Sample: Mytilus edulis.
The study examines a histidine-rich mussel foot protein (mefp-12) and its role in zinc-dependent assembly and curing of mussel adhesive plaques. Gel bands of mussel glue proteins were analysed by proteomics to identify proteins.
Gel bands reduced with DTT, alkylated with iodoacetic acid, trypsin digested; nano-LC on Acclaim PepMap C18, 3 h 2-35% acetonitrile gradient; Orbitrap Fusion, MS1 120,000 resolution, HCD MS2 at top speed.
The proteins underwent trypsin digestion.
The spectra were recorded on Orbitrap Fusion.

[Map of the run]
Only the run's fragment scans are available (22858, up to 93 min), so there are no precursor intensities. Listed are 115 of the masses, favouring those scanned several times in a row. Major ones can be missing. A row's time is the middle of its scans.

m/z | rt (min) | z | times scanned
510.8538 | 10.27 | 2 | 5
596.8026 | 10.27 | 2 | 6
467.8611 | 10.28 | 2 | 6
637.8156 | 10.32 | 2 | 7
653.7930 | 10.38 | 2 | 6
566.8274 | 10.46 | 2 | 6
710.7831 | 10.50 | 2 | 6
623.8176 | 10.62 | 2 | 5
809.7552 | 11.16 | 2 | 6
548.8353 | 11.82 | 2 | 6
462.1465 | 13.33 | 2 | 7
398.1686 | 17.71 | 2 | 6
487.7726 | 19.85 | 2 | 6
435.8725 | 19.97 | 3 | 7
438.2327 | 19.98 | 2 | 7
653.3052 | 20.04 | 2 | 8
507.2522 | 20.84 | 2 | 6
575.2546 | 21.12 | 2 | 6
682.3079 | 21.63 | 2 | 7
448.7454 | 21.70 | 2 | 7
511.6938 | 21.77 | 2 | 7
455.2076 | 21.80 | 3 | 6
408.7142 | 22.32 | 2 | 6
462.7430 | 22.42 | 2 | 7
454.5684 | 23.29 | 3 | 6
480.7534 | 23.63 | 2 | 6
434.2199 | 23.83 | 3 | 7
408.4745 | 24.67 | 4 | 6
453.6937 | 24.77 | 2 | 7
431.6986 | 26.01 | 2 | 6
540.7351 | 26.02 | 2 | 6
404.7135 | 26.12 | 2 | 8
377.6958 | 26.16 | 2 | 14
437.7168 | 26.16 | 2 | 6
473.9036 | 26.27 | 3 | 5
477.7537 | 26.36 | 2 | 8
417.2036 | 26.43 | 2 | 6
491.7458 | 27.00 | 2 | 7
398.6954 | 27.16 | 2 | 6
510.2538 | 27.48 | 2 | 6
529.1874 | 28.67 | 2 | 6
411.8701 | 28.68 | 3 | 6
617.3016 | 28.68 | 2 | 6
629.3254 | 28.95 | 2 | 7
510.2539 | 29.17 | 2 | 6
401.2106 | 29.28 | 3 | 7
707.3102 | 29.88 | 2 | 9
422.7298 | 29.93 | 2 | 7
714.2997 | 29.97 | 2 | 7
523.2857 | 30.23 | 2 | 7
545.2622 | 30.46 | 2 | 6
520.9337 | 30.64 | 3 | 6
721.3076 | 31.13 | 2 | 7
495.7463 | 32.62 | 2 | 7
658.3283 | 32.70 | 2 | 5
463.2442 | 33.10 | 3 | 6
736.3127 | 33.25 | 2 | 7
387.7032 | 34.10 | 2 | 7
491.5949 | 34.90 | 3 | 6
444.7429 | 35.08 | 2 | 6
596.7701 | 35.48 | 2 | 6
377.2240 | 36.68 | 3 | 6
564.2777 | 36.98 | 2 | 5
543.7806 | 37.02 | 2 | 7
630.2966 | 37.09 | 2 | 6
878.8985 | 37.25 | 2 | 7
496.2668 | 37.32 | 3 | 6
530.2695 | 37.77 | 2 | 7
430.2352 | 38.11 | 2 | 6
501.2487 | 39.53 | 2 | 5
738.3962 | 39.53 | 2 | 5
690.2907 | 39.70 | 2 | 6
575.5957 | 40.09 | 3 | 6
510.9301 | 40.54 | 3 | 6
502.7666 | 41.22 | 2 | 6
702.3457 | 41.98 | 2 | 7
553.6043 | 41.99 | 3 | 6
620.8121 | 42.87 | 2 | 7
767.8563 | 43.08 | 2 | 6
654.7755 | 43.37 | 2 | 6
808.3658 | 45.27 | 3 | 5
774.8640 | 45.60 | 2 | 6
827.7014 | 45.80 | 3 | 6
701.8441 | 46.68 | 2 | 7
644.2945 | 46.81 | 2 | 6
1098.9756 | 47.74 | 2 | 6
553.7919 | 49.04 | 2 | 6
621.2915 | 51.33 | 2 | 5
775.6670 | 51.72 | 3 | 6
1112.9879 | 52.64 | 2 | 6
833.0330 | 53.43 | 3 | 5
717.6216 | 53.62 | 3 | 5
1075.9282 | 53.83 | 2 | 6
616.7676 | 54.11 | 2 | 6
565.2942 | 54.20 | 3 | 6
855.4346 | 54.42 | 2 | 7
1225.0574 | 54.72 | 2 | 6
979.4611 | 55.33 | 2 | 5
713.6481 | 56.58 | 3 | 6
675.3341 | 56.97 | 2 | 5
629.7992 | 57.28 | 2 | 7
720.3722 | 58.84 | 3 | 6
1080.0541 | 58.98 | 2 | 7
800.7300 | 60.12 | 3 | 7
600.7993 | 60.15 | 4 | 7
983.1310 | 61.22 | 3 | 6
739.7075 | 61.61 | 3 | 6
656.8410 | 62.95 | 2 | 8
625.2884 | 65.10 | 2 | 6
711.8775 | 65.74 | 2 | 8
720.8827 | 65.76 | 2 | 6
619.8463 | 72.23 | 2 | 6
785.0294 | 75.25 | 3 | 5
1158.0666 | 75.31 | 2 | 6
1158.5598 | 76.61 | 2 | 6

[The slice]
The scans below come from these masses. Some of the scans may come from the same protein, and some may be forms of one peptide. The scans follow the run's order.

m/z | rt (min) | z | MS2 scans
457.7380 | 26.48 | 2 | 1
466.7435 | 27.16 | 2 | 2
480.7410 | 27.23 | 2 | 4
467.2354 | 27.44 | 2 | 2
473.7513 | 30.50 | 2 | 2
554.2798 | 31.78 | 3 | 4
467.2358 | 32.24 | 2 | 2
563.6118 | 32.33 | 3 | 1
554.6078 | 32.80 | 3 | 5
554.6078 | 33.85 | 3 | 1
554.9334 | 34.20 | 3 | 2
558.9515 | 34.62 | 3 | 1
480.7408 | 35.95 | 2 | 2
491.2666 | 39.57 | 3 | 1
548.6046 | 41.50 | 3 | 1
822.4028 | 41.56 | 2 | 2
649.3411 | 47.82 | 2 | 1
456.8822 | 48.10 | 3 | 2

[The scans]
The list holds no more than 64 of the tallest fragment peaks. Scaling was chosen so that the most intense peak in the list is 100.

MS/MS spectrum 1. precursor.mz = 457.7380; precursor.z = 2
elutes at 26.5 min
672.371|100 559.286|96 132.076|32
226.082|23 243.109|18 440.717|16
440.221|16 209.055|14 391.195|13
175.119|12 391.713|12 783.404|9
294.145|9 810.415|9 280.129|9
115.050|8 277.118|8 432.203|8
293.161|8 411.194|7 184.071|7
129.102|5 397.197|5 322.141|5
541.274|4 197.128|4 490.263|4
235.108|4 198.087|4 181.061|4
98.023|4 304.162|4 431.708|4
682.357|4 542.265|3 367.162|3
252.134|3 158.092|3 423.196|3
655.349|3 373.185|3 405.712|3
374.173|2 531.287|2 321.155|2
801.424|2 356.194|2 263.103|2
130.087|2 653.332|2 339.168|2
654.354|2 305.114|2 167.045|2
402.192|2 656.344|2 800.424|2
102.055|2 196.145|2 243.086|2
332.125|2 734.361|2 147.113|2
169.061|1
Labelled peaks: y1 at 175.119 | y2 at 304.162 | y3 at 391.195 | y4 at 490.263 | y5 at 559.286 | y6 at 672.371 | y7 at 800.424 | b2 at 243.109 | b3 at 356.194 | y1-NH3 at 158.092 | y3-H2O at 373.185 | y3-NH3 at 374.173 | y5-H2O at 541.274 | y5-NH3 at 542.265 | y6-H2O at 654.354 | y6-NH3 at 655.349 | y7-NH3 at 783.404 | y7-H2O²⁺ at 391.713 | b2-NH3 at 226.082 | b3-NH3 at 339.168 | Imm-E at 102.055
Candidates:
  NQLS(-h2o)VSER - 0.90
Protein: Paramyosin (MEDL_24660, A0A8S3RM96)

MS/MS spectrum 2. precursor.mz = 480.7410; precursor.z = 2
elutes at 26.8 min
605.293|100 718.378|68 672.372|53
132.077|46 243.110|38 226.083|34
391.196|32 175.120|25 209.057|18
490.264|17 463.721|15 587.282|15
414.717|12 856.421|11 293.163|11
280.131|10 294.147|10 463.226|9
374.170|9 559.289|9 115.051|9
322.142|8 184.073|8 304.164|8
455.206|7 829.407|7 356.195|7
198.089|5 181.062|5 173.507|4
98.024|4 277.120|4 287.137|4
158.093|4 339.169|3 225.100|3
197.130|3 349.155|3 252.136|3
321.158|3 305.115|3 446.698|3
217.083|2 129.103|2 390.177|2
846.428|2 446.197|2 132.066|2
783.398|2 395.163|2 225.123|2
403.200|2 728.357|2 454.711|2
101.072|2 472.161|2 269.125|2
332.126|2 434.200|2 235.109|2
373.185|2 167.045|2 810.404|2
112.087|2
Relative to scan 1, this peptide measures about 46.01 Da heavier. Recurring here: that scan's b2, b3, y1, y2, y3 and y4. Shifted by that mass: scan 1's y5 to 605.293, y6 to 718.378.
Labelled peaks: y1 at 175.120 | y2 at 304.164 | y3 at 391.196 | y4 at 490.264 | y5 at 605.293 | y6 at 718.378 | b2 at 243.110 | b3 at 356.195 | y1-NH3 at 158.093 | y2-NH3 at 287.137 | y3-H2O at 373.185 | y3-NH3 at 374.170 | y5-H2O at 587.282 | y5-H2O²⁺ at 294.147 | y7-NH3 at 829.407 | y7-H2O²⁺ at 414.717 | b2-H2O at 225.100 | b2-NH3 at 226.083 | b3-NH3 at 339.169 | int(SE) at 217.083 | Imm-Q at 101.072 | Imm-R-NH3 at 112.087
Candidates:
  NQLS(fo)VSER - 0.90
Protein: Paramyosin (MEDL_24660, A0A8S3RM96)

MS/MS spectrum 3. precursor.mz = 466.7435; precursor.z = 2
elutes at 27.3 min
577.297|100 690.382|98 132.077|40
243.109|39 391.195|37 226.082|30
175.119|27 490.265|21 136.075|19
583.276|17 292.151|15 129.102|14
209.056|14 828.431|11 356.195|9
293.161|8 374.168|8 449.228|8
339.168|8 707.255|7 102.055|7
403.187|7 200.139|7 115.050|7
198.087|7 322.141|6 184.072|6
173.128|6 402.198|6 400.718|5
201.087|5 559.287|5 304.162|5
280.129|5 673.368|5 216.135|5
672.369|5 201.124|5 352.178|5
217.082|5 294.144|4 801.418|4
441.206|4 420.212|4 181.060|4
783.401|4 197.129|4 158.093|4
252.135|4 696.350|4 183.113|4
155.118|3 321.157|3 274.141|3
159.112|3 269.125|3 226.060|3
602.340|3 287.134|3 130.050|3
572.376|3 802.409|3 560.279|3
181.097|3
Relative to scan 1, the neutral mass is about 18.01 Da heavier. Recurring here: that scan's b2, b3, y1, y2, y3 and y4. Shifted by that mass: that scan's y5 to 577.297, y6 to 690.382.
Labelled peaks: y1 at 175.119 | y2 at 304.162 | y3 at 391.195 | y4 at 490.265 | y5 at 577.297 | y6 at 690.382 | b2 at 243.109 | b3 at 356.195 | y1-NH3 at 158.093 | y2-NH3 at 287.134 | y3-NH3 at 374.168 | y5-H2O at 559.287 | y6-H2O at 672.369 | y7-NH3 at 801.418 | y7-H2O²⁺ at 400.718 | b2-NH3 at 226.082 | b3-NH3 at 339.168 | int(LS-CO) at 173.128 | int(LS-H2O) at 183.113 | int(LS) at 201.124 | int(SE) at 217.082 | int(SVS) at 274.141 | int(SVSE) at 403.187 | Imm-E at 102.055
Candidates:
  NQLSVSER - 0.99
Protein: Paramyosin (MEDL_24660, A0A8S3RM96)

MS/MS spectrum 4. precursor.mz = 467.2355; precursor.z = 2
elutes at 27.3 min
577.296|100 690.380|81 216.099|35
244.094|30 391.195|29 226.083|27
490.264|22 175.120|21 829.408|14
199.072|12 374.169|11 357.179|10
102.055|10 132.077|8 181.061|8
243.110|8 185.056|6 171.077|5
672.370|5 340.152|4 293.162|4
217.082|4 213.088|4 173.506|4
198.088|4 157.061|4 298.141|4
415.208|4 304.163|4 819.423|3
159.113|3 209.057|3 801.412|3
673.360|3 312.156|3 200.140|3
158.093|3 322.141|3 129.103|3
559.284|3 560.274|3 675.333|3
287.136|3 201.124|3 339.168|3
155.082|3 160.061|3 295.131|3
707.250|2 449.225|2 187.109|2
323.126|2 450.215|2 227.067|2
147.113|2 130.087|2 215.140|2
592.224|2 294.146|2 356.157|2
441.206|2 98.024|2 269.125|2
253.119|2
Compared with scan 3, the neutral mass is about 0.98 Da heavier. Recurring here: that scan's y1, y2, y3, y4, y5 and y6. Shifted by that mass: that scan's b2 to 244.094, b3 to 357.179.
Labelled peaks: y1 at 175.120 | y2 at 304.163 | y3 at 391.195 | y4 at 490.264 | y5 at 577.296 | y6 at 690.380 | y7 at 819.423 | b2 at 244.094 | b3 at 357.179 | y1-NH3 at 158.093 | y2-NH3 at 287.136 | y3-NH3 at 374.169 | y5-H2O at 559.284 | y5-NH3 at 560.274 | y6-H2O at 672.370 | y6-NH3 at 673.360 | y7-H2O at 801.412 | b2-H2O at 226.083 | b2-NH3 at 227.067 | b3-H2O at 339.168 | b3-NH3 at 340.152 | a2 at 216.099 | int(SV-CO) at 159.113 | int(SV) at 187.109 | int(SE-H2O) at 199.072 | int(LS) at 201.124 | int(SE) at 217.082 | Imm-E at 102.055
Candidates:
  NQ(deam)LSVSER - 0.80
  N(deam)QLSVSER - 0.15
Protein: Paramyosin (MEDL_24660, A0A8S3RM96)

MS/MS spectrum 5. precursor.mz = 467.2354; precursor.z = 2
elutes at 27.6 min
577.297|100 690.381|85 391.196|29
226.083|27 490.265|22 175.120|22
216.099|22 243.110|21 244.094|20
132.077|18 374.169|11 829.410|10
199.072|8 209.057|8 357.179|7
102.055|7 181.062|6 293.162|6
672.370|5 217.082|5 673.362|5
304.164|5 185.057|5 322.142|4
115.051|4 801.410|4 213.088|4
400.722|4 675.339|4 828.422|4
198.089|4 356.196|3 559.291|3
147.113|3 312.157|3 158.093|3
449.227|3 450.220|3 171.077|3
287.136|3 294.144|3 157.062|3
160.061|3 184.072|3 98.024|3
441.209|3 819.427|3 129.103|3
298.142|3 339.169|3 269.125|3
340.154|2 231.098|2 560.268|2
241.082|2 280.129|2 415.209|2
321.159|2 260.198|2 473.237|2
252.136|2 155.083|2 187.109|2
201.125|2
Compared with scan 3, this peptide measures about 0.98 Da heavier. The peaks in common include that scan's y1, y2, y3, y4, y5 and y6. Moved by the same mass: scan 3's b2 to 244.094, b3 to 357.179.
Labelled peaks: y1 at 175.120 | y2 at 304.164 | y3 at 391.196 | y4 at 490.265 | y5 at 577.297 | y6 at 690.381 | y7 at 819.427 | b2 at 244.094 | b3 at 357.179 | y1-NH3 at 158.093 | y2-NH3 at 287.136 | y3-NH3 at 374.169 | y4-NH3 at 473.237 | y5-H2O at 559.291 | y5-NH3 at 560.268 | y6-H2O at 672.370 | y7-H2O at 801.410 | b2-H2O at 226.083 | b3-H2O at 339.169 | b3-NH3 at 340.154 | a2 at 216.099 | int(SV) at 187.109 | int(SE-H2O) at 199.072 | int(LS) at 201.125 | int(SE) at 217.082 | Imm-E at 102.055
Candidates:
  NQ(deam)LSVSER - 0.75
  N(deam)QLSVSER - 0.20
Protein: Paramyosin (MEDL_24660, A0A8S3RM96)

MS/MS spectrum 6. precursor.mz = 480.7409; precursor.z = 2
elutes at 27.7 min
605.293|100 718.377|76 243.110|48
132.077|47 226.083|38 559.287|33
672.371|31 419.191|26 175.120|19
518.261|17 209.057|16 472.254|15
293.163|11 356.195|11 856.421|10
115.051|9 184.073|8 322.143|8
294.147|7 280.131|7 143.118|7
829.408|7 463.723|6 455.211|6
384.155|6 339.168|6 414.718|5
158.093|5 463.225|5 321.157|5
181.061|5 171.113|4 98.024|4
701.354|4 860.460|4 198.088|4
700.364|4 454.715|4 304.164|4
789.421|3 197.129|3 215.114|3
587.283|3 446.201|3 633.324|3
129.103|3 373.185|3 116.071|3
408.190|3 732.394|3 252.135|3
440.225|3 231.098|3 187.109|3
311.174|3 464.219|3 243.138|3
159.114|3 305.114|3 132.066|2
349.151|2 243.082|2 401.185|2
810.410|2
The same precursor as scan 2. A modification may sit on another residue here, which would move the fragments between the two sites. Recurring here: that scan's b2, b3, y1, y2, y5 and y6.
Labelled peaks: y1 at 175.120 | y2 at 304.164 | y3 at 419.191 | y4 at 518.261 | y5 at 605.293 | y6 at 718.377 | b2 at 243.110 | b3 at 356.195 | y1-NH3 at 158.093 | y3-H2O at 401.185 | y5-H2O at 587.283 | y5-H2O²⁺ at 294.147 | y6-H2O at 700.364 | y6-NH3 at 701.354 | y7-NH3 at 829.408 | y7-H2O²⁺ at 414.718 | b2-NH3 at 226.083 | b3-NH3 at 339.168 | a2 at 215.114 | int(SV-CO) at 159.114 | int(SV) at 187.109
Candidates:
  NQLSVS(fo)ER - 0.90
Protein: Paramyosin (MEDL_24660, A0A8S3RM96)

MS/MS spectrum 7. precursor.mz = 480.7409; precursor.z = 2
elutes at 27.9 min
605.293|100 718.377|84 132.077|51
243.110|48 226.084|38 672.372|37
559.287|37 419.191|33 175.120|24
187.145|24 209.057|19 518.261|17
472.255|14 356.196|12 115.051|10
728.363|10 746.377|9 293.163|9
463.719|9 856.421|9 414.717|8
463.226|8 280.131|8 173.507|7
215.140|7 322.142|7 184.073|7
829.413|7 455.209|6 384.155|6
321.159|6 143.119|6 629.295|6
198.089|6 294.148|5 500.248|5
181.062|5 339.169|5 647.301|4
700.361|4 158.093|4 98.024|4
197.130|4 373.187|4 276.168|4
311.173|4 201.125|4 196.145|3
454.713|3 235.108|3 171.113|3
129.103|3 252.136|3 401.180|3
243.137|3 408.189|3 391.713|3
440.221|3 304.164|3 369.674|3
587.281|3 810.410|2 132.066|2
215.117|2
Same precursor as scan 6 and at about the same time. Recurring here: that scan's b2, b3, y1, y2, y3, y4, y5 and y6.
Labelled peaks: y1 at 175.120 | y2 at 304.164 | y3 at 419.191 | y4 at 518.261 | y5 at 605.293 | y6 at 718.377 | b2 at 243.110 | b3 at 356.196 | y1-NH3 at 158.093 | y3-H2O at 401.180 | y4-H2O at 500.248 | y5-H2O at 587.281 | y5-H2O²⁺ at 294.148 | y6-H2O at 700.361 | y7-NH3 at 829.413 | y7-H2O²⁺ at 414.717 | b2-NH3 at 226.084 | b3-NH3 at 339.169 | a2 at 215.117 | int(LS) at 201.125
Candidates:
  NQLSVS(fo)ER - 0.90
Protein: Paramyosin (MEDL_24660, A0A8S3RM96)

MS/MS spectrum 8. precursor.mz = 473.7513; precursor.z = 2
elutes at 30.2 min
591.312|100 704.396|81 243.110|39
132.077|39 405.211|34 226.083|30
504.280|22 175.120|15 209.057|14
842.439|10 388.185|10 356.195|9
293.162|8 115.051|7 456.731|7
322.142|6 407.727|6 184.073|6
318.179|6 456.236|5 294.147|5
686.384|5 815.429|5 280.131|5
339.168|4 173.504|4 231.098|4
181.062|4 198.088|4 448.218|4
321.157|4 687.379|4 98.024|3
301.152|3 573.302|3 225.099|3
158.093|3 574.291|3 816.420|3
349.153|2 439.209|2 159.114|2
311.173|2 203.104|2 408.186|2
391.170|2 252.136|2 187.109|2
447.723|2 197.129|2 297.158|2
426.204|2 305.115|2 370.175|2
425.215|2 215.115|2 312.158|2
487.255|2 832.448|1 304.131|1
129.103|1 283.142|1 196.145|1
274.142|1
Against scan 3, the neutral mass is about 14.02 Da heavier. Shared peaks include that scan's b2, b3 and y1. Moved by the same mass: that scan's y2 to 318.179, y3 to 405.211, y4 to 504.280, y5 to 591.312, y6 to 704.396.
Labelled peaks: y1 at 175.120 | y2 at 318.179 | y3 at 405.211 | y4 at 504.280 | y5 at 591.312 | y6 at 704.396 | y7 at 832.448 | b2 at 243.110 | b3 at 356.195 | y1-NH3 at 158.093 | y2-NH3 at 301.152 | y3-NH3 at 388.185 | y4-NH3 at 487.255 | y5-H2O at 573.302 | y5-NH3 at 574.291 | y6-H2O at 686.384 | y7-NH3 at 815.429 | y7-H2O²⁺ at 407.727 | b2-H2O at 225.099 | b2-NH3 at 226.083 | b3-NH3 at 339.168 | b4-H2O at 425.215 | b4-NH3 at 426.204 | a2 at 215.115 | int(SV-CO) at 159.114 | int(SV) at 187.109 | int(SE(me)-CO) at 203.104 | int(SE(me)) at 231.098 | int(SVS) at 274.142
Candidates:
  NQLSVSE(me)R - 0.90
Protein: Paramyosin (MEDL_24660, A0A8S3RM96)

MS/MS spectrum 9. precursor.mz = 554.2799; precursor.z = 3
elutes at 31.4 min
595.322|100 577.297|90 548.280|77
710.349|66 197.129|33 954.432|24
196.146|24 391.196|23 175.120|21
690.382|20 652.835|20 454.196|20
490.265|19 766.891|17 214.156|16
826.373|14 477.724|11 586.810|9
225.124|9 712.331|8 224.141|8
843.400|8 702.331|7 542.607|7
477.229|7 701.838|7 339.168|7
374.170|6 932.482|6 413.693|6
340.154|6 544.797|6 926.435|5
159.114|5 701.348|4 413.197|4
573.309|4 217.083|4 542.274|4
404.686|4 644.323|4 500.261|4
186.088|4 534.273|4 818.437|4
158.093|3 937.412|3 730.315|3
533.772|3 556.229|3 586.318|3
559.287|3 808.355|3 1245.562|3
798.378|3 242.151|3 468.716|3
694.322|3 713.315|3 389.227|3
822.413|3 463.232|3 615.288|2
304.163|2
Compared with scan 3, the neutral mass is about 728.35 Da heavier. Recurring here: that scan's y1, y2, y3, y4, y5 and y6.
Labelled peaks: y1 at 175.120 | y2 at 304.163 | y3 at 391.196 | y4 at 490.265 | y5 at 577.297 | y6 at 690.382 | y7 at 818.437 | y8 at 932.482 | y9²⁺ at 544.797 | y10²⁺ at 595.322 | y11²⁺ at 652.835 | y12²⁺ at 710.349 | y13²⁺ at 766.891 | b2 at 242.151 | b7 at 843.400 | y1-NH3 at 158.093 | y3-NH3 at 374.170 | y5-H2O at 559.287 | y10-H2O²⁺ at 586.318 | y10-NH3²⁺ at 586.810 | y11-NH3²⁺ at 644.323 | y12-H2O²⁺ at 701.348 | y12-NH3²⁺ at 701.838 | b2-H2O at 224.141 | b2-NH3 at 225.124 | b3-H2O at 339.168 | b3-NH3 at 340.154 | b4-H2O at 454.196 | b5-NH3 at 556.229 | b6-NH3 at 712.331 | b7-NH3 at 826.373 | b7-H2O²⁺ at 413.197 | b7-NH3²⁺ at 413.693 | b8-NH3 at 954.432 | b8-H2O²⁺ at 477.229 | b8-NH3²⁺ at 477.724 | b9-H2O²⁺ at 533.772 | a2 at 214.156 | prec-H2O³⁺ at 548.280 | int(DT) at 217.083 | int(TRNQ) at 500.261 | b9-H2O²⁺ iso1 at 534.273
Candidates:
  QLDDTRNQLSVSER - 0.99
Protein: Paramyosin (MEDL_24660, A0A8S3RM96)

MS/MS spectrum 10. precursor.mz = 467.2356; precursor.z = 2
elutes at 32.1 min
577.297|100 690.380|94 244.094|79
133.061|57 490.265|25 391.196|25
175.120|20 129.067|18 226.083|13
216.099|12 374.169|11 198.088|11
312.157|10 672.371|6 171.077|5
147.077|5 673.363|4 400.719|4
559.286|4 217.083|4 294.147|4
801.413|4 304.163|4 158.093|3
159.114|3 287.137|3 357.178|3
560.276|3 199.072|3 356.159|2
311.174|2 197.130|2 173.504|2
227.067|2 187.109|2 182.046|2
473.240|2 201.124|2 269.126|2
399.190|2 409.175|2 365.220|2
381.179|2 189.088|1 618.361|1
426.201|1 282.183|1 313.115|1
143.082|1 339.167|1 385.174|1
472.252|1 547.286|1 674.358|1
Relative to scan 3, this peptide measures about 0.98 Da heavier. Recurring here: that scan's y1, y2, y3, y4, y5 and y6. Moved by the same mass: that scan's b2 to 244.094, b3 to 357.178.
Labelled peaks: y1 at 175.120 | y2 at 304.163 | y3 at 391.196 | y4 at 490.265 | y5 at 577.297 | y6 at 690.380 | b2 at 244.094 | b3 at 357.178 | y1-NH3 at 158.093 | y2-NH3 at 287.137 | y3-NH3 at 374.169 | y4-H2O at 472.252 | y4-NH3 at 473.240 | y5-H2O at 559.286 | y5-NH3 at 560.276 | y6-H2O at 672.371 | y7-NH3 at 801.413 | y7-H2O²⁺ at 400.719 | b2-H2O at 226.083 | b2-NH3 at 227.067 | b3-H2O at 339.167 | b4-H2O at 426.201 | a2 at 216.099 | int(SV-CO) at 159.114 | int(SV) at 187.109 | int(SE-CO) at 189.088 | int(SE-H2O) at 199.072 | int(LS) at 201.124 | int(SE) at 217.083
Candidates:
  N(deam)QLSVSER - 0.85
  NQ(deam)LSVSER - 0.10
Protein: Paramyosin (MEDL_24660, A0A8S3RM96)

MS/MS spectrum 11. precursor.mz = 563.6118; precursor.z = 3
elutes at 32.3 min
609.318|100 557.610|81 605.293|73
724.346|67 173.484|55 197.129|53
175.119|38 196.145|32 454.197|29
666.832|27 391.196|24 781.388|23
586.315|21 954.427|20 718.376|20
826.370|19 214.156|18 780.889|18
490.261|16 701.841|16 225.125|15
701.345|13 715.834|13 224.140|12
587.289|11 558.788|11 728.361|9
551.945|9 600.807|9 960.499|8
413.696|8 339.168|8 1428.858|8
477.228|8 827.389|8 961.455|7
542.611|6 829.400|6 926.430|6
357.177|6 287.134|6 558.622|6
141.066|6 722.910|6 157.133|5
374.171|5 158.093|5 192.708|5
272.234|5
Relative to scan 9, the neutral mass is about 28.00 Da heavier. Recurring here: scan 9's y1, y3 and y4. Moved by the same mass, divided by the ion's charge: that scan's y5 to 605.293, y6 to 718.376, y9²⁺ to 558.788, y10²⁺ to 609.318, y11²⁺ to 666.832.
Labelled peaks: y1 at 175.119 | y3 at 391.196 | y4 at 490.261 | y5 at 605.293 | y6 at 718.376 | y9²⁺ at 558.788 | y10²⁺ at 609.318 | y11²⁺ at 666.832 | y12²⁺ at 724.346 | y13²⁺ at 780.889 | b3 at 357.177 | y1-NH3 at 158.093 | y2-NH3 at 287.134 | y3-NH3 at 374.171 | y6-NH3 at 701.345 | y7-NH3 at 829.400 | y10-NH3²⁺ at 600.807 | y12-NH3²⁺ at 715.834 | b2-H2O at 224.140 | b2-NH3 at 225.125 | b3-H2O at 339.168 | b4-H2O at 454.197 | b7-NH3 at 826.370 | b8-NH3 at 954.427 | b8-H2O²⁺ at 477.228 | a2 at 214.156 | prec-H2O³⁺ at 557.610 | y13²⁺ iso1 at 781.388
Candidates:
  QLDDTRNQLS(fo)VSER - 0.90
Protein: Paramyosin (MEDL_24660, A0A8S3RM96)

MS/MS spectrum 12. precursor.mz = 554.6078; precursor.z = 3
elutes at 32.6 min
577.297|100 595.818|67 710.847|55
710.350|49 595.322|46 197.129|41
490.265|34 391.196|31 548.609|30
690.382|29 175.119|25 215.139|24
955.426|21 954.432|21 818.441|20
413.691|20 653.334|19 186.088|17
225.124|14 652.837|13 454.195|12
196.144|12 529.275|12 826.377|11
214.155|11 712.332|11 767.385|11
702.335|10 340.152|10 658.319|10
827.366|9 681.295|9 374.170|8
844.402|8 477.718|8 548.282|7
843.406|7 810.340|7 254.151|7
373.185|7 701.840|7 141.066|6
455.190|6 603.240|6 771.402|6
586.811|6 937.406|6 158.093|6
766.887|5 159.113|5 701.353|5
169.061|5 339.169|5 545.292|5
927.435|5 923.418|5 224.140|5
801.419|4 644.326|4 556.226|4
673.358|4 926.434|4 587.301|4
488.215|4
Compared with scan 9, the neutral mass is about 0.98 Da heavier. Shared peaks include scan 9's y1, y3, y4, y5, y6 and y7. Moved by the same mass, divided by the ion's charge: that scan's y9²⁺ to 545.292, y10²⁺ to 595.818, y11²⁺ to 653.334, y12²⁺ to 710.847, y13²⁺ to 767.385.
Labelled peaks: y1 at 175.119 | y3 at 391.196 | y4 at 490.265 | y5 at 577.297 | y6 at 690.382 | y7 at 818.441 | y9²⁺ at 545.292 | y10²⁺ at 595.818 | y11²⁺ at 653.334 | y12²⁺ at 710.847 | y13²⁺ at 767.385 | y1-NH3 at 158.093 | y3-H2O at 373.185 | y3-NH3 at 374.170 | y6-NH3 at 673.358 | y7-NH3 at 801.419 | y10-H2O²⁺ at 586.811 | y10-NH3²⁺ at 587.301 | y11-H2O²⁺ at 644.326 | y12-H2O²⁺ at 701.840 | y12-NH3²⁺ at 702.335 | b2-H2O at 224.140 | b2-NH3 at 225.124 | b3-H2O at 339.169 | b3-NH3 at 340.152 | b4-H2O at 454.195 | b5-NH3 at 556.226 | b6-NH3 at 712.332 | b7-H2O at 826.377 | b7-NH3 at 827.366 | b7-H2O²⁺ at 413.691 | b8-H2O at 954.432 | b8-NH3 at 955.426 | b8-H2O²⁺ at 477.718 | a2 at 214.155 | prec-H2O³⁺ at 548.609 | int(DDTR) at 488.215
Candidates:
  QLDDTRN(deam)QLSVSER - 0.85
  QLDDTRNQ(deam)LSVSER - 0.10
Protein: Paramyosin (MEDL_24660, A0A8S3RM96)

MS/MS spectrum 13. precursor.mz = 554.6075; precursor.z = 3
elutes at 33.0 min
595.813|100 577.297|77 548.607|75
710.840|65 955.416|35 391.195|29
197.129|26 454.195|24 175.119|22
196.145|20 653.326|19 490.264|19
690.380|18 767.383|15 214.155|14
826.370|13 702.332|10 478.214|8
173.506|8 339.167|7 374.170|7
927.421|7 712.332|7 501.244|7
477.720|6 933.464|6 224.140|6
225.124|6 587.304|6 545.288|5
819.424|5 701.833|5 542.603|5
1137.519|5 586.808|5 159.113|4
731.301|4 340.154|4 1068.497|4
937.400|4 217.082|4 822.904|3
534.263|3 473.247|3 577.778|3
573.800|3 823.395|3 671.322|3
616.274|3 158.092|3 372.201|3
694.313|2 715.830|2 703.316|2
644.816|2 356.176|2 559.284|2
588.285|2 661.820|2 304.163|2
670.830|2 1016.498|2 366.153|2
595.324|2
Same precursor as scan 12 and at about the same time. A modification may sit on another residue here, which would move the fragments between the two sites. Shared peaks include that scan's y4, y5, y6, y9²⁺, y10²⁺, y11²⁺, y12²⁺ and y13²⁺.
Labelled peaks: y1 at 175.119 | y2 at 304.163 | y3 at 391.195 | y4 at 490.264 | y5 at 577.297 | y6 at 690.380 | y7 at 819.424 | y8 at 933.464 | y9²⁺ at 545.288 | y10²⁺ at 595.813 | y11²⁺ at 653.326 | y12²⁺ at 710.840 | y13²⁺ at 767.383 | y1-NH3 at 158.092 | y3-NH3 at 374.170 | y5-H2O at 559.284 | y10-H2O²⁺ at 586.808 | y10-NH3²⁺ at 587.304 | y11-NH3²⁺ at 644.816 | y12-H2O²⁺ at 701.833 | y12-NH3²⁺ at 702.332 | b2-H2O at 224.140 | b2-NH3 at 225.124 | b3-H2O at 339.167 | b3-NH3 at 340.154 | b4-H2O at 454.195 | b6-NH3 at 712.332 | b6-H2O²⁺ at 356.176 | b7-NH3 at 826.370 | b8-NH3 at 955.416 | b8-H2O²⁺ at 477.720 | b8-NH3²⁺ at 478.214 | b9-NH3 at 1068.497 | b9-H2O²⁺ at 534.263 | b10-H2O²⁺ at 577.778 | b12-H2O²⁺ at 670.830 | b12-NH3²⁺ at 671.322 | a2 at 214.155 | prec-H2O³⁺ at 548.607 | int(DT) at 217.082 | int(TRN) at 372.201 | int(TRNQ(deam)) at 501.244
Candidates:
  QLDDTRNQ(deam)LSVSER - 0.85
  QLDDTRN(deam)QLSVSER - 0.15
Protein: Paramyosin (MEDL_24660, A0A8S3RM96)

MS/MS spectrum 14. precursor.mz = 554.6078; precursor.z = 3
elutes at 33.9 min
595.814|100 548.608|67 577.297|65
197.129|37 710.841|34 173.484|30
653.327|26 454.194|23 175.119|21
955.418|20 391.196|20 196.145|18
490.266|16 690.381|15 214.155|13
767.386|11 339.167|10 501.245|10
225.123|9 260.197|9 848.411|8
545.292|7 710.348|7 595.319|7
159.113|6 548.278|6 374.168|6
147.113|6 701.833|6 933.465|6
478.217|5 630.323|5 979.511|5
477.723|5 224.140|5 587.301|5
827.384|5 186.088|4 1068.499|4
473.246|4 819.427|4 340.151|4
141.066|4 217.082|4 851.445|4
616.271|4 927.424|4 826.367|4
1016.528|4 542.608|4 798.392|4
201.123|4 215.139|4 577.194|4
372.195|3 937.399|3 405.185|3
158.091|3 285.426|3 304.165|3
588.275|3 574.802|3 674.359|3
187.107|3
The same precursor as scan 12. A modification may sit on another residue here, which would move the fragments between the two sites. The peaks in common include scan 12's y4, y5, y6, y9²⁺, y10²⁺, y11²⁺, y12²⁺ and y13²⁺.
Labelled peaks: y1 at 175.119 | y2 at 304.165 | y3 at 391.196 | y4 at 490.266 | y5 at 577.297 | y6 at 690.381 | y7 at 819.427 | y8 at 933.465 | y9²⁺ at 545.292 | y10²⁺ at 595.814 | y11²⁺ at 653.327 | y12²⁺ at 710.841 | y13²⁺ at 767.386 | y1-NH3 at 158.091 | y3-NH3 at 374.168 | y10-NH3²⁺ at 587.301 | y12-H2O²⁺ at 701.833 | b2-H2O at 224.140 | b2-NH3 at 225.123 | b3-H2O at 339.167 | b3-NH3 at 340.151 | b4-H2O at 454.194 | b7-NH3 at 826.367 | b8-NH3 at 955.418 | b8-H2O²⁺ at 477.723 | b8-NH3²⁺ at 478.217 | b9-NH3 at 1068.499 | a2 at 214.155 | prec-H2O³⁺ at 548.608 | int(SV-CO) at 159.113 | int(SV) at 187.107 | int(LS) at 201.123 | int(DT) at 217.082 | int(TRNQ(deam)) at 501.245
Candidates:
  QLDDTRNQ(deam)LSVSER - 0.85
  QLDDTRN(deam)QLSVSER - 0.15
Protein: Paramyosin (MEDL_24660, A0A8S3RM96)

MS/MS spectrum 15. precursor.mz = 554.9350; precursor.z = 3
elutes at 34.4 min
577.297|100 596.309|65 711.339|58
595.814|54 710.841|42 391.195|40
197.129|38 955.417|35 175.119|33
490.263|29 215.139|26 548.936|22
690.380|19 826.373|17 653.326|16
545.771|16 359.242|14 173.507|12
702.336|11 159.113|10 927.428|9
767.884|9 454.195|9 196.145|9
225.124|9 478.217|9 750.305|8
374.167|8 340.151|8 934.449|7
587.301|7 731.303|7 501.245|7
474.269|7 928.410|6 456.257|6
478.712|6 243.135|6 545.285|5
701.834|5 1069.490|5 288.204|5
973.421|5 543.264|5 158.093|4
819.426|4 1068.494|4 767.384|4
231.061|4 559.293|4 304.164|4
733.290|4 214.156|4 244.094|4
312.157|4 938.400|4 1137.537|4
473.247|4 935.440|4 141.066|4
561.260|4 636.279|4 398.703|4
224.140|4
Relative to scan 12, the neutral mass is about 0.98 Da heavier. Shared peaks include scan 12's y4, y5, y6, y9²⁺, y10²⁺, y11²⁺, y12²⁺ and y13²⁺. Moved by the same mass: scan 12's y7 to 819.426.
Labelled peaks: y1 at 175.119 | y2 at 304.164 | y3 at 391.195 | y4 at 490.263 | y5 at 577.297 | y6 at 690.380 | y7 at 819.426 | y9²⁺ at 545.285 | y10²⁺ at 595.814 | y11²⁺ at 653.326 | y12²⁺ at 710.841 | y13²⁺ at 767.384 | b2 at 243.135 | b8 at 973.421 | y1-NH3 at 158.093 | y3-NH3 at 374.167 | y5-H2O at 559.293 | y10-NH3²⁺ at 587.301 | y12-H2O²⁺ at 701.834 | y12-NH3²⁺ at 702.336 | b2-H2O at 225.124 | b3-H2O at 340.151 | b7-H2O at 826.373 | b8-H2O at 955.417 | b8-H2O²⁺ at 478.217 | b9-H2O at 1068.494 | b9-NH3 at 1069.490 | a2 at 215.139 | prec-H2O³⁺ at 548.936 | int(DD) at 231.061 | int(NQ(deam)) at 244.094 | int(TRNQ(deam)) at 501.245 | y12²⁺ iso1 at 711.339
Candidates:
  Q(deam)LDDTRNQ(deam)LSVSER - 0.90
  Q(deam)LDDTRN(deam)QLSVSER - 0.05
Protein: Paramyosin (MEDL_24660, A0A8S3RM96)

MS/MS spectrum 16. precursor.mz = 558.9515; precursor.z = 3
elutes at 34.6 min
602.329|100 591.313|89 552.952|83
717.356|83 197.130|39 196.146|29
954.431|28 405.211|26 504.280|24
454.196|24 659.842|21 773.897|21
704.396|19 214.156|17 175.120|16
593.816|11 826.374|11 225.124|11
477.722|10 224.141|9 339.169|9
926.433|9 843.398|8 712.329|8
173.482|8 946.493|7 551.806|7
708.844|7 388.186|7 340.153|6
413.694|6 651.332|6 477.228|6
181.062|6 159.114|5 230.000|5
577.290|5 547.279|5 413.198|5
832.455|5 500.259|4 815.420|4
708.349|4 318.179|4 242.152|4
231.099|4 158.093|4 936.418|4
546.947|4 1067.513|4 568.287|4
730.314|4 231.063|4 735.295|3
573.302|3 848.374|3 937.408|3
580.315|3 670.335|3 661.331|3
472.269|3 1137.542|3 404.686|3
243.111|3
Against scan 9, the neutral mass is about 14.01 Da heavier. Recurring here: scan 9's b2, b7 and y1. Moved by the same mass: that scan's y2 to 318.179, y3 to 405.211, y4 to 504.280, y5 to 591.313, y6 to 704.396.
Labelled peaks: y1 at 175.120 | y2 at 318.179 | y3 at 405.211 | y4 at 504.280 | y5 at 591.313 | y6 at 704.396 | y7 at 832.455 | y8 at 946.493 | y9²⁺ at 551.806 | y10²⁺ at 602.329 | y11²⁺ at 659.842 | y12²⁺ at 717.356 | y13²⁺ at 773.897 | b2 at 242.152 | b7 at 843.398 | y1-NH3 at 158.093 | y3-NH3 at 388.186 | y5-H2O at 573.302 | y10-NH3²⁺ at 593.816 | y11-NH3²⁺ at 651.332 | y12-H2O²⁺ at 708.349 | y12-NH3²⁺ at 708.844 | b2-H2O at 224.141 | b2-NH3 at 225.124 | b3-H2O at 339.169 | b3-NH3 at 340.153 | b4-H2O at 454.196 | b6-NH3 at 712.329 | b7-NH3 at 826.374 | b7-H2O²⁺ at 413.198 | b7-NH3²⁺ at 413.694 | b8-NH3 at 954.431 | b8-H2O²⁺ at 477.228 | b8-NH3²⁺ at 477.722 | b9-NH3 at 1067.513 | b10-H2O²⁺ at 577.290 | b12-H2O²⁺ at 670.335 | a2 at 214.156 | prec-H2O³⁺ at 552.952 | int(DD) at 231.063 | int(SE(me)) at 231.099 | int(NQ) at 243.111 | int(TRNQ) at 500.259
Candidates:
  QLDDTRNQLSVSE(me)R - 0.90
Protein: Paramyosin (MEDL_24660, A0A8S3RM96)

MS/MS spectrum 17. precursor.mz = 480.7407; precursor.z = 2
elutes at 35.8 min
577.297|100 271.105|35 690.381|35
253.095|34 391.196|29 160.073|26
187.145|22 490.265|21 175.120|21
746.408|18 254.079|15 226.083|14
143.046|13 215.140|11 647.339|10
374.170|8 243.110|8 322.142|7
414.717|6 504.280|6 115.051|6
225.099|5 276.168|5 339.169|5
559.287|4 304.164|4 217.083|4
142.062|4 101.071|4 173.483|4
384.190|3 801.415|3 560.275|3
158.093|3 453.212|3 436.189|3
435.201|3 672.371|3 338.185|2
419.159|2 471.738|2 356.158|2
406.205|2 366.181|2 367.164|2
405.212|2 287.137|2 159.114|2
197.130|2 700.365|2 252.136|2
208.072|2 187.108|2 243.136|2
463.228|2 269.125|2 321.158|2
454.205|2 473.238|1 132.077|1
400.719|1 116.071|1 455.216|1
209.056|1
Same precursor as scan 2, but 9 min later. A modification may sit on another residue here, which would move the fragments between the two sites. Shared peaks include scan 2's y1, y2, y3 and y4.
Labelled peaks: y1 at 175.120 | y2 at 304.164 | y3 at 391.196 | y4 at 490.265 | y5 at 577.297 | y6 at 690.381 | b1 at 143.046 | b2 at 271.105 | b3 at 384.190 | y1-NH3 at 158.093 | y2-NH3 at 287.137 | y3-NH3 at 374.170 | y4-NH3 at 473.238 | y5-H2O at 559.287 | y5-NH3 at 560.275 | y6-H2O at 672.371 | y7-NH3 at 801.415 | y7-H2O²⁺ at 400.719 | b2-H2O at 253.095 | b2-NH3 at 254.079 | b3-H2O at 366.181 | b3-NH3 at 367.164 | b4-H2O at 453.212 | a1 at 115.051 | a2 at 243.110 | prec-H2O²⁺ at 471.738 | int(SV-CO) at 159.114 | int(SV) at 187.108 | int(SE) at 217.083 | Imm-Q at 101.071
Candidates:
  (fo)-NQLSVSER - 0.80
Protein: Paramyosin (MEDL_24660, A0A8S3RM96), if the peptide is right

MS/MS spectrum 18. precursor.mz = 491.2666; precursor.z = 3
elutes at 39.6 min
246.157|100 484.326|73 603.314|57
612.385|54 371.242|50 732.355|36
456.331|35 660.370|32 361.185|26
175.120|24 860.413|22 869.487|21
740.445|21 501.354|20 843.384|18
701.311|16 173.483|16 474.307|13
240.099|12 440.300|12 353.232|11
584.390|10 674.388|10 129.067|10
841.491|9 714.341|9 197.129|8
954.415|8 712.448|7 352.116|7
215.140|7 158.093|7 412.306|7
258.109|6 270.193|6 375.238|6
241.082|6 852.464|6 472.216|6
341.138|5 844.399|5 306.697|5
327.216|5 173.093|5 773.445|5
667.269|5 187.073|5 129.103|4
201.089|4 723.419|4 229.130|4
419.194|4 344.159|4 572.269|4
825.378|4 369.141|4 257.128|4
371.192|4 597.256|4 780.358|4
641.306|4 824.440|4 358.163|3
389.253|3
Labelled peaks: y1 at 175.120 | y2 at 246.157 | y3 at 361.185 | y5 at 603.314 | y6 at 732.355 | y7 at 860.413 | b2 at 270.193 | b3 at 371.242 | b4 at 484.326 | b5 at 612.385 | b5²⁺ at 306.697 | b6 at 740.445 | b7 at 869.487 | y1-NH3 at 158.093 | y2-NH3 at 229.130 | y3-NH3 at 344.159 | y4-H2O at 472.216 | y6-H2O at 714.341 | y7-NH3 at 843.384 | b3-H2O at 353.232 | b6-NH3 at 723.419 | b7-NH3 at 852.464 | a4 at 456.331 | a5 at 584.390 | a6 at 712.448 | a7 at 841.491 | int(DA) at 187.073 | int(IT-H2O) at 197.129 | int(IT) at 215.140 | int(QE-H2O) at 240.099 | int(QQ) at 257.128 | int(QE) at 258.109 | int(LED) at 358.163 | int(QEL) at 371.192
Candidates:
  RITIQQELEDAR - 0.99
Protein: Paramyosin (MEDL_24660, A0A8S3RM96)

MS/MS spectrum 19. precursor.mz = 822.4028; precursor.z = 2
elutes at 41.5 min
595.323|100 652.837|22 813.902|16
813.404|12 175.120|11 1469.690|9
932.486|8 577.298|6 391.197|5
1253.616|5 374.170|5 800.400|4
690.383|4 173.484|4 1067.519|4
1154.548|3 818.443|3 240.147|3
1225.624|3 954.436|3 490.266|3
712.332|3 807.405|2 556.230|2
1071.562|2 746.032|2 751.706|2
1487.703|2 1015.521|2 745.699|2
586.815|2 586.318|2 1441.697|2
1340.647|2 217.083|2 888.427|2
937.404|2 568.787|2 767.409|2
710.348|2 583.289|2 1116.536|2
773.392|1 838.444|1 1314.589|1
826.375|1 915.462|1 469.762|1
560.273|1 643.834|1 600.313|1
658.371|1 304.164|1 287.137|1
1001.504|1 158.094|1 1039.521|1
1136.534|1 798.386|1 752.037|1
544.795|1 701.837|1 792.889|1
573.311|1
Compared with scan 9, this peptide measures about 17.03 Da lighter. Recurring here: that scan's y5, y6, y7, y8, y9²⁺, y10²⁺, y11²⁺ and y12²⁺. Moved by the same mass: scan 9's b7 to 826.375.
Labelled peaks: y1 at 175.120 | y2 at 304.164 | y3 at 391.197 | y4 at 490.266 | y5 at 577.298 | y6 at 690.383 | y7 at 818.443 | y8 at 932.486 | y9²⁺ at 544.795 | y10²⁺ at 595.323 | y11²⁺ at 652.837 | y12²⁺ at 710.348 | b5 at 556.230 | b6 at 712.332 | b7 at 826.375 | b8 at 954.436 | b9 at 1067.519 | b10 at 1154.548 | b11 at 1253.616 | b12 at 1340.647 | b13 at 1469.690 | y1-NH3 at 158.094 | y2-NH3 at 287.137 | y3-NH3 at 374.170 | y5-NH3 at 560.273 | y8-NH3 at 915.462 | y9-NH3 at 1071.562 | y10-H2O²⁺ at 586.318 | y10-NH3²⁺ at 586.815 | y11-H2O²⁺ at 643.834 | y12-NH3²⁺ at 701.837 | b8-NH3 at 937.404 | b10-H2O at 1136.534 | a9 at 1039.521 | a11 at 1225.624 | a13 at 1441.697 | prec-H2O²⁺ at 813.404 | prec-NH3²⁺ at 813.902 | int(DT) at 217.083
Candidates:
  (pyro)-QLDDTRNQLSVSER - 0.99
Protein: Paramyosin (MEDL_24660, A0A8S3RM96)

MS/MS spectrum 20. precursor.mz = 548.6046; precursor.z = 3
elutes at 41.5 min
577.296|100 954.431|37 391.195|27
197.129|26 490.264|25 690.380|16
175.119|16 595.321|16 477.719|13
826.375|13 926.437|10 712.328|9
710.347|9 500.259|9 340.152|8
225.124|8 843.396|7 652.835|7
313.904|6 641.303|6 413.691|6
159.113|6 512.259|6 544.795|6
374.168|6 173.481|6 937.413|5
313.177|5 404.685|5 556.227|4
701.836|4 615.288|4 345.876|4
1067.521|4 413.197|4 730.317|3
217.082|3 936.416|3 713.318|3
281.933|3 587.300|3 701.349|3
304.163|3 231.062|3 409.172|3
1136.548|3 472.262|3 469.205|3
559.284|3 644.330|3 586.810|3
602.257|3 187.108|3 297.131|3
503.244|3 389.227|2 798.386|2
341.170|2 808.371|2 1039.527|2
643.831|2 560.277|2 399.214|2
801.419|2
The same neutral mass as scan 19, at another charge and at about the same time. The peaks in common include scan 19's y3, y4, y5, y6, y9²⁺, y10²⁺, y11²⁺ and y12²⁺.
Labelled peaks: y1 at 175.119 | y2 at 304.163 | y3 at 391.195 | y4 at 490.264 | y5 at 577.296 | y6 at 690.380 | y9²⁺ at 544.795 | y10²⁺ at 595.321 | y11²⁺ at 652.835 | y12²⁺ at 710.347 | b2 at 225.124 | b3 at 340.152 | b5 at 556.227 | b6 at 712.328 | b7 at 826.375 | b7²⁺ at 413.691 | b8 at 954.431 | b8²⁺ at 477.719 | b9 at 1067.521 | y3-NH3 at 374.168 | y5-H2O at 559.284 | y7-NH3 at 801.419 | y10-NH3²⁺ at 586.810 | y11-H2O²⁺ at 643.831 | y12-H2O²⁺ at 701.349 | y12-NH3²⁺ at 701.836 | b7-H2O²⁺ at 404.685 | b8-H2O at 936.416 | b8-NH3 at 937.413 | b8-NH3²⁺ at 469.205 | a2 at 197.129 | a8 at 926.437 | a9 at 1039.527 | int(SV-CO) at 159.113 | int(SV) at 187.108 | int(DT) at 217.082 | int(DD) at 231.062 | int(RNQ) at 399.214 | int(TRNQ) at 500.259 | y11-H2O²⁺ iso1 at 644.330
Candidates:
  (pyro)-QLDDTRNQLSVSER - 0.99
Protein: Paramyosin (MEDL_24660, A0A8S3RM96)

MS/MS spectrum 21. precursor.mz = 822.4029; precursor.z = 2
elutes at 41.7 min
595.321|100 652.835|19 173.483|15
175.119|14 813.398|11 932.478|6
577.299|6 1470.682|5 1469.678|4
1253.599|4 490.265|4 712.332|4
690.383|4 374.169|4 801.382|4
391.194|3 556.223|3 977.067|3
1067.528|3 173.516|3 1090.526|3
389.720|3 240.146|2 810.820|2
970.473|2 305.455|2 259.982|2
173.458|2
The same precursor as scan 19 and at about the same time. The peaks in common include scan 19's y1, y3, y4, y5, y6, y8, y10²⁺ and y11²⁺.
Labelled peaks: y1 at 175.119 | y3 at 391.194 | y4 at 490.265 | y5 at 577.299 | y6 at 690.383 | y8 at 932.478 | y10²⁺ at 595.321 | y11²⁺ at 652.835 | b5 at 556.223 | b6 at 712.332 | b9 at 1067.528 | b11 at 1253.599 | b13 at 1469.678 | y3-NH3 at 374.169 | prec-H2O²⁺ at 813.398 | b13 iso1 at 1470.682
Candidates:
  (pyro)-QLDDTRNQLSVSER - 0.99
Protein: Paramyosin (MEDL_24660, A0A8S3RM96)

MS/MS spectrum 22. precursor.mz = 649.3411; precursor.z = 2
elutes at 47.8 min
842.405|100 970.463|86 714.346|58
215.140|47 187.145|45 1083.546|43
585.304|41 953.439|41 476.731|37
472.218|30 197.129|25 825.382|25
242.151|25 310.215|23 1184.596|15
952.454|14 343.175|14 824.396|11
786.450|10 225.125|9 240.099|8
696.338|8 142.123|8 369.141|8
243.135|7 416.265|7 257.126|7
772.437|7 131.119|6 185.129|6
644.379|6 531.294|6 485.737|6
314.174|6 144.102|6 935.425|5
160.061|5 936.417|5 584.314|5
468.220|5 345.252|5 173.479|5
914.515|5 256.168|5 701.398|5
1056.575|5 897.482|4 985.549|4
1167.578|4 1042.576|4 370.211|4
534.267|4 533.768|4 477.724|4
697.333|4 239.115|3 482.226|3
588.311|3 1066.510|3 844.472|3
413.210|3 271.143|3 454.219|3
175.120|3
Labelled peaks: y1 at 175.120 | y3 at 343.175 | y4 at 472.218 | y5 at 585.304 | y6 at 714.346 | y7 at 842.405 | y8 at 970.463 | y8²⁺ at 485.737 | y9 at 1083.546 | y10 at 1184.596 | b2 at 215.140 | y6-H2O at 696.338 | y7-H2O at 824.396 | y7-NH3 at 825.382 | y8-H2O at 952.454 | y8-NH3 at 953.439 | y8-H2O²⁺ at 476.731 | y9-NH3²⁺ at 533.768 | y10-NH3 at 1167.578 | b2-H2O at 197.129 | b3-H2O at 310.215 | a2 at 187.145 | int(EL-H2O) at 225.125 | int(IQ) at 242.151 | int(EL) at 243.135 | int(QQ) at 257.126 | int(IQQ) at 370.211 | y9-NH3²⁺ iso1 at 534.267
Candidates:
  ITIQQELED(-h2o)AR - 0.85
Protein: Paramyosin (MEDL_24660, A0A8S3RM96)

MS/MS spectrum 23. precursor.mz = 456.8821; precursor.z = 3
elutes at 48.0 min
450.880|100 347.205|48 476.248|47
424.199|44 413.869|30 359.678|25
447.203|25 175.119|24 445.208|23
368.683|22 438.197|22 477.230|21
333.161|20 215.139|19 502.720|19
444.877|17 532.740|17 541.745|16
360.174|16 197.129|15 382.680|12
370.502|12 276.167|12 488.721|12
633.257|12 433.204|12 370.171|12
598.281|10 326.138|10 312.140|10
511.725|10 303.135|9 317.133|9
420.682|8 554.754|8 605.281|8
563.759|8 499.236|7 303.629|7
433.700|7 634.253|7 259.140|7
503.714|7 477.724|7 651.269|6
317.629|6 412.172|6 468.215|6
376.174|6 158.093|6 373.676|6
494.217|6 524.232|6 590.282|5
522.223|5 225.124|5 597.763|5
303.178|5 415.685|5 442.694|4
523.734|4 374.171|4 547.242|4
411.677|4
Labelled peaks: no assignments
Candidates: unknown

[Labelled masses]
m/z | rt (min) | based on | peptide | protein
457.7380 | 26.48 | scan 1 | NQLS(-h2o)VSER | Paramyosin (A0A8S3RM96)
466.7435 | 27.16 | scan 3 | NQLSVSER | Paramyosin (A0A8S3RM96)
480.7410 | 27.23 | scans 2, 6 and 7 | NQLS(fo)VSER | Paramyosin (A0A8S3RM96)
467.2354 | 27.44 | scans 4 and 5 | NQ(deam)LSVSER (site uncertain) | Paramyosin (A0A8S3RM96)
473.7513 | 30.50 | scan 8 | NQLSVSE(me)R | Paramyosin (A0A8S3RM96)
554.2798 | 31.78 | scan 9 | QLDDTRNQLSVSER | Paramyosin (A0A8S3RM96)
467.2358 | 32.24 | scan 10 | N(deam)QLSVSER (site uncertain) | Paramyosin (A0A8S3RM96)
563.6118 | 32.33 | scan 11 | QLDDTRNQLS(fo)VSER | Paramyosin (A0A8S3RM96)
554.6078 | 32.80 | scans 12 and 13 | QLDDTRNQ(deam)LSVSER (site uncertain) | Paramyosin (A0A8S3RM96)
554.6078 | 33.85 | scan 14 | QLDDTRNQ(deam)LSVSER (site uncertain) | Paramyosin (A0A8S3RM96)
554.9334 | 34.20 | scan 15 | Q(deam)LDDTRNQ(deam)LSVSER (site uncertain) | Paramyosin (A0A8S3RM96)
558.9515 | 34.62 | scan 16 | QLDDTRNQLSVSE(me)R | Paramyosin (A0A8S3RM96)
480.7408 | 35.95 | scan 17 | (fo)-NQLSVSER (uncertain) | Paramyosin (A0A8S3RM96), if the peptide is right
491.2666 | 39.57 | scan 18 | RITIQQELEDAR | Paramyosin (A0A8S3RM96)
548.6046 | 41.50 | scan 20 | (pyro)-QLDDTRNQLSVSER | Paramyosin (A0A8S3RM96)
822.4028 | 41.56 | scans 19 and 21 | (pyro)-QLDDTRNQLSVSER | Paramyosin (A0A8S3RM96)
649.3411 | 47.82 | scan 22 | ITIQQELED(-h2o)AR | Paramyosin (A0A8S3RM96)
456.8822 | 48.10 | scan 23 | unknown | -

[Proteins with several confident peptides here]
- Scans 1, 2, 3, 4, 5, 6, 7, 8, 9, 10, 11, 12, 13, 14, 15, 16, 18, 19, 20, 21 and 22: 4 peptides of Paramyosin (MEDL_24660, A0A8S3RM96). These scans cover residues 590-603 and 605-616 of its 869 residues. Scan 17 may belong here too.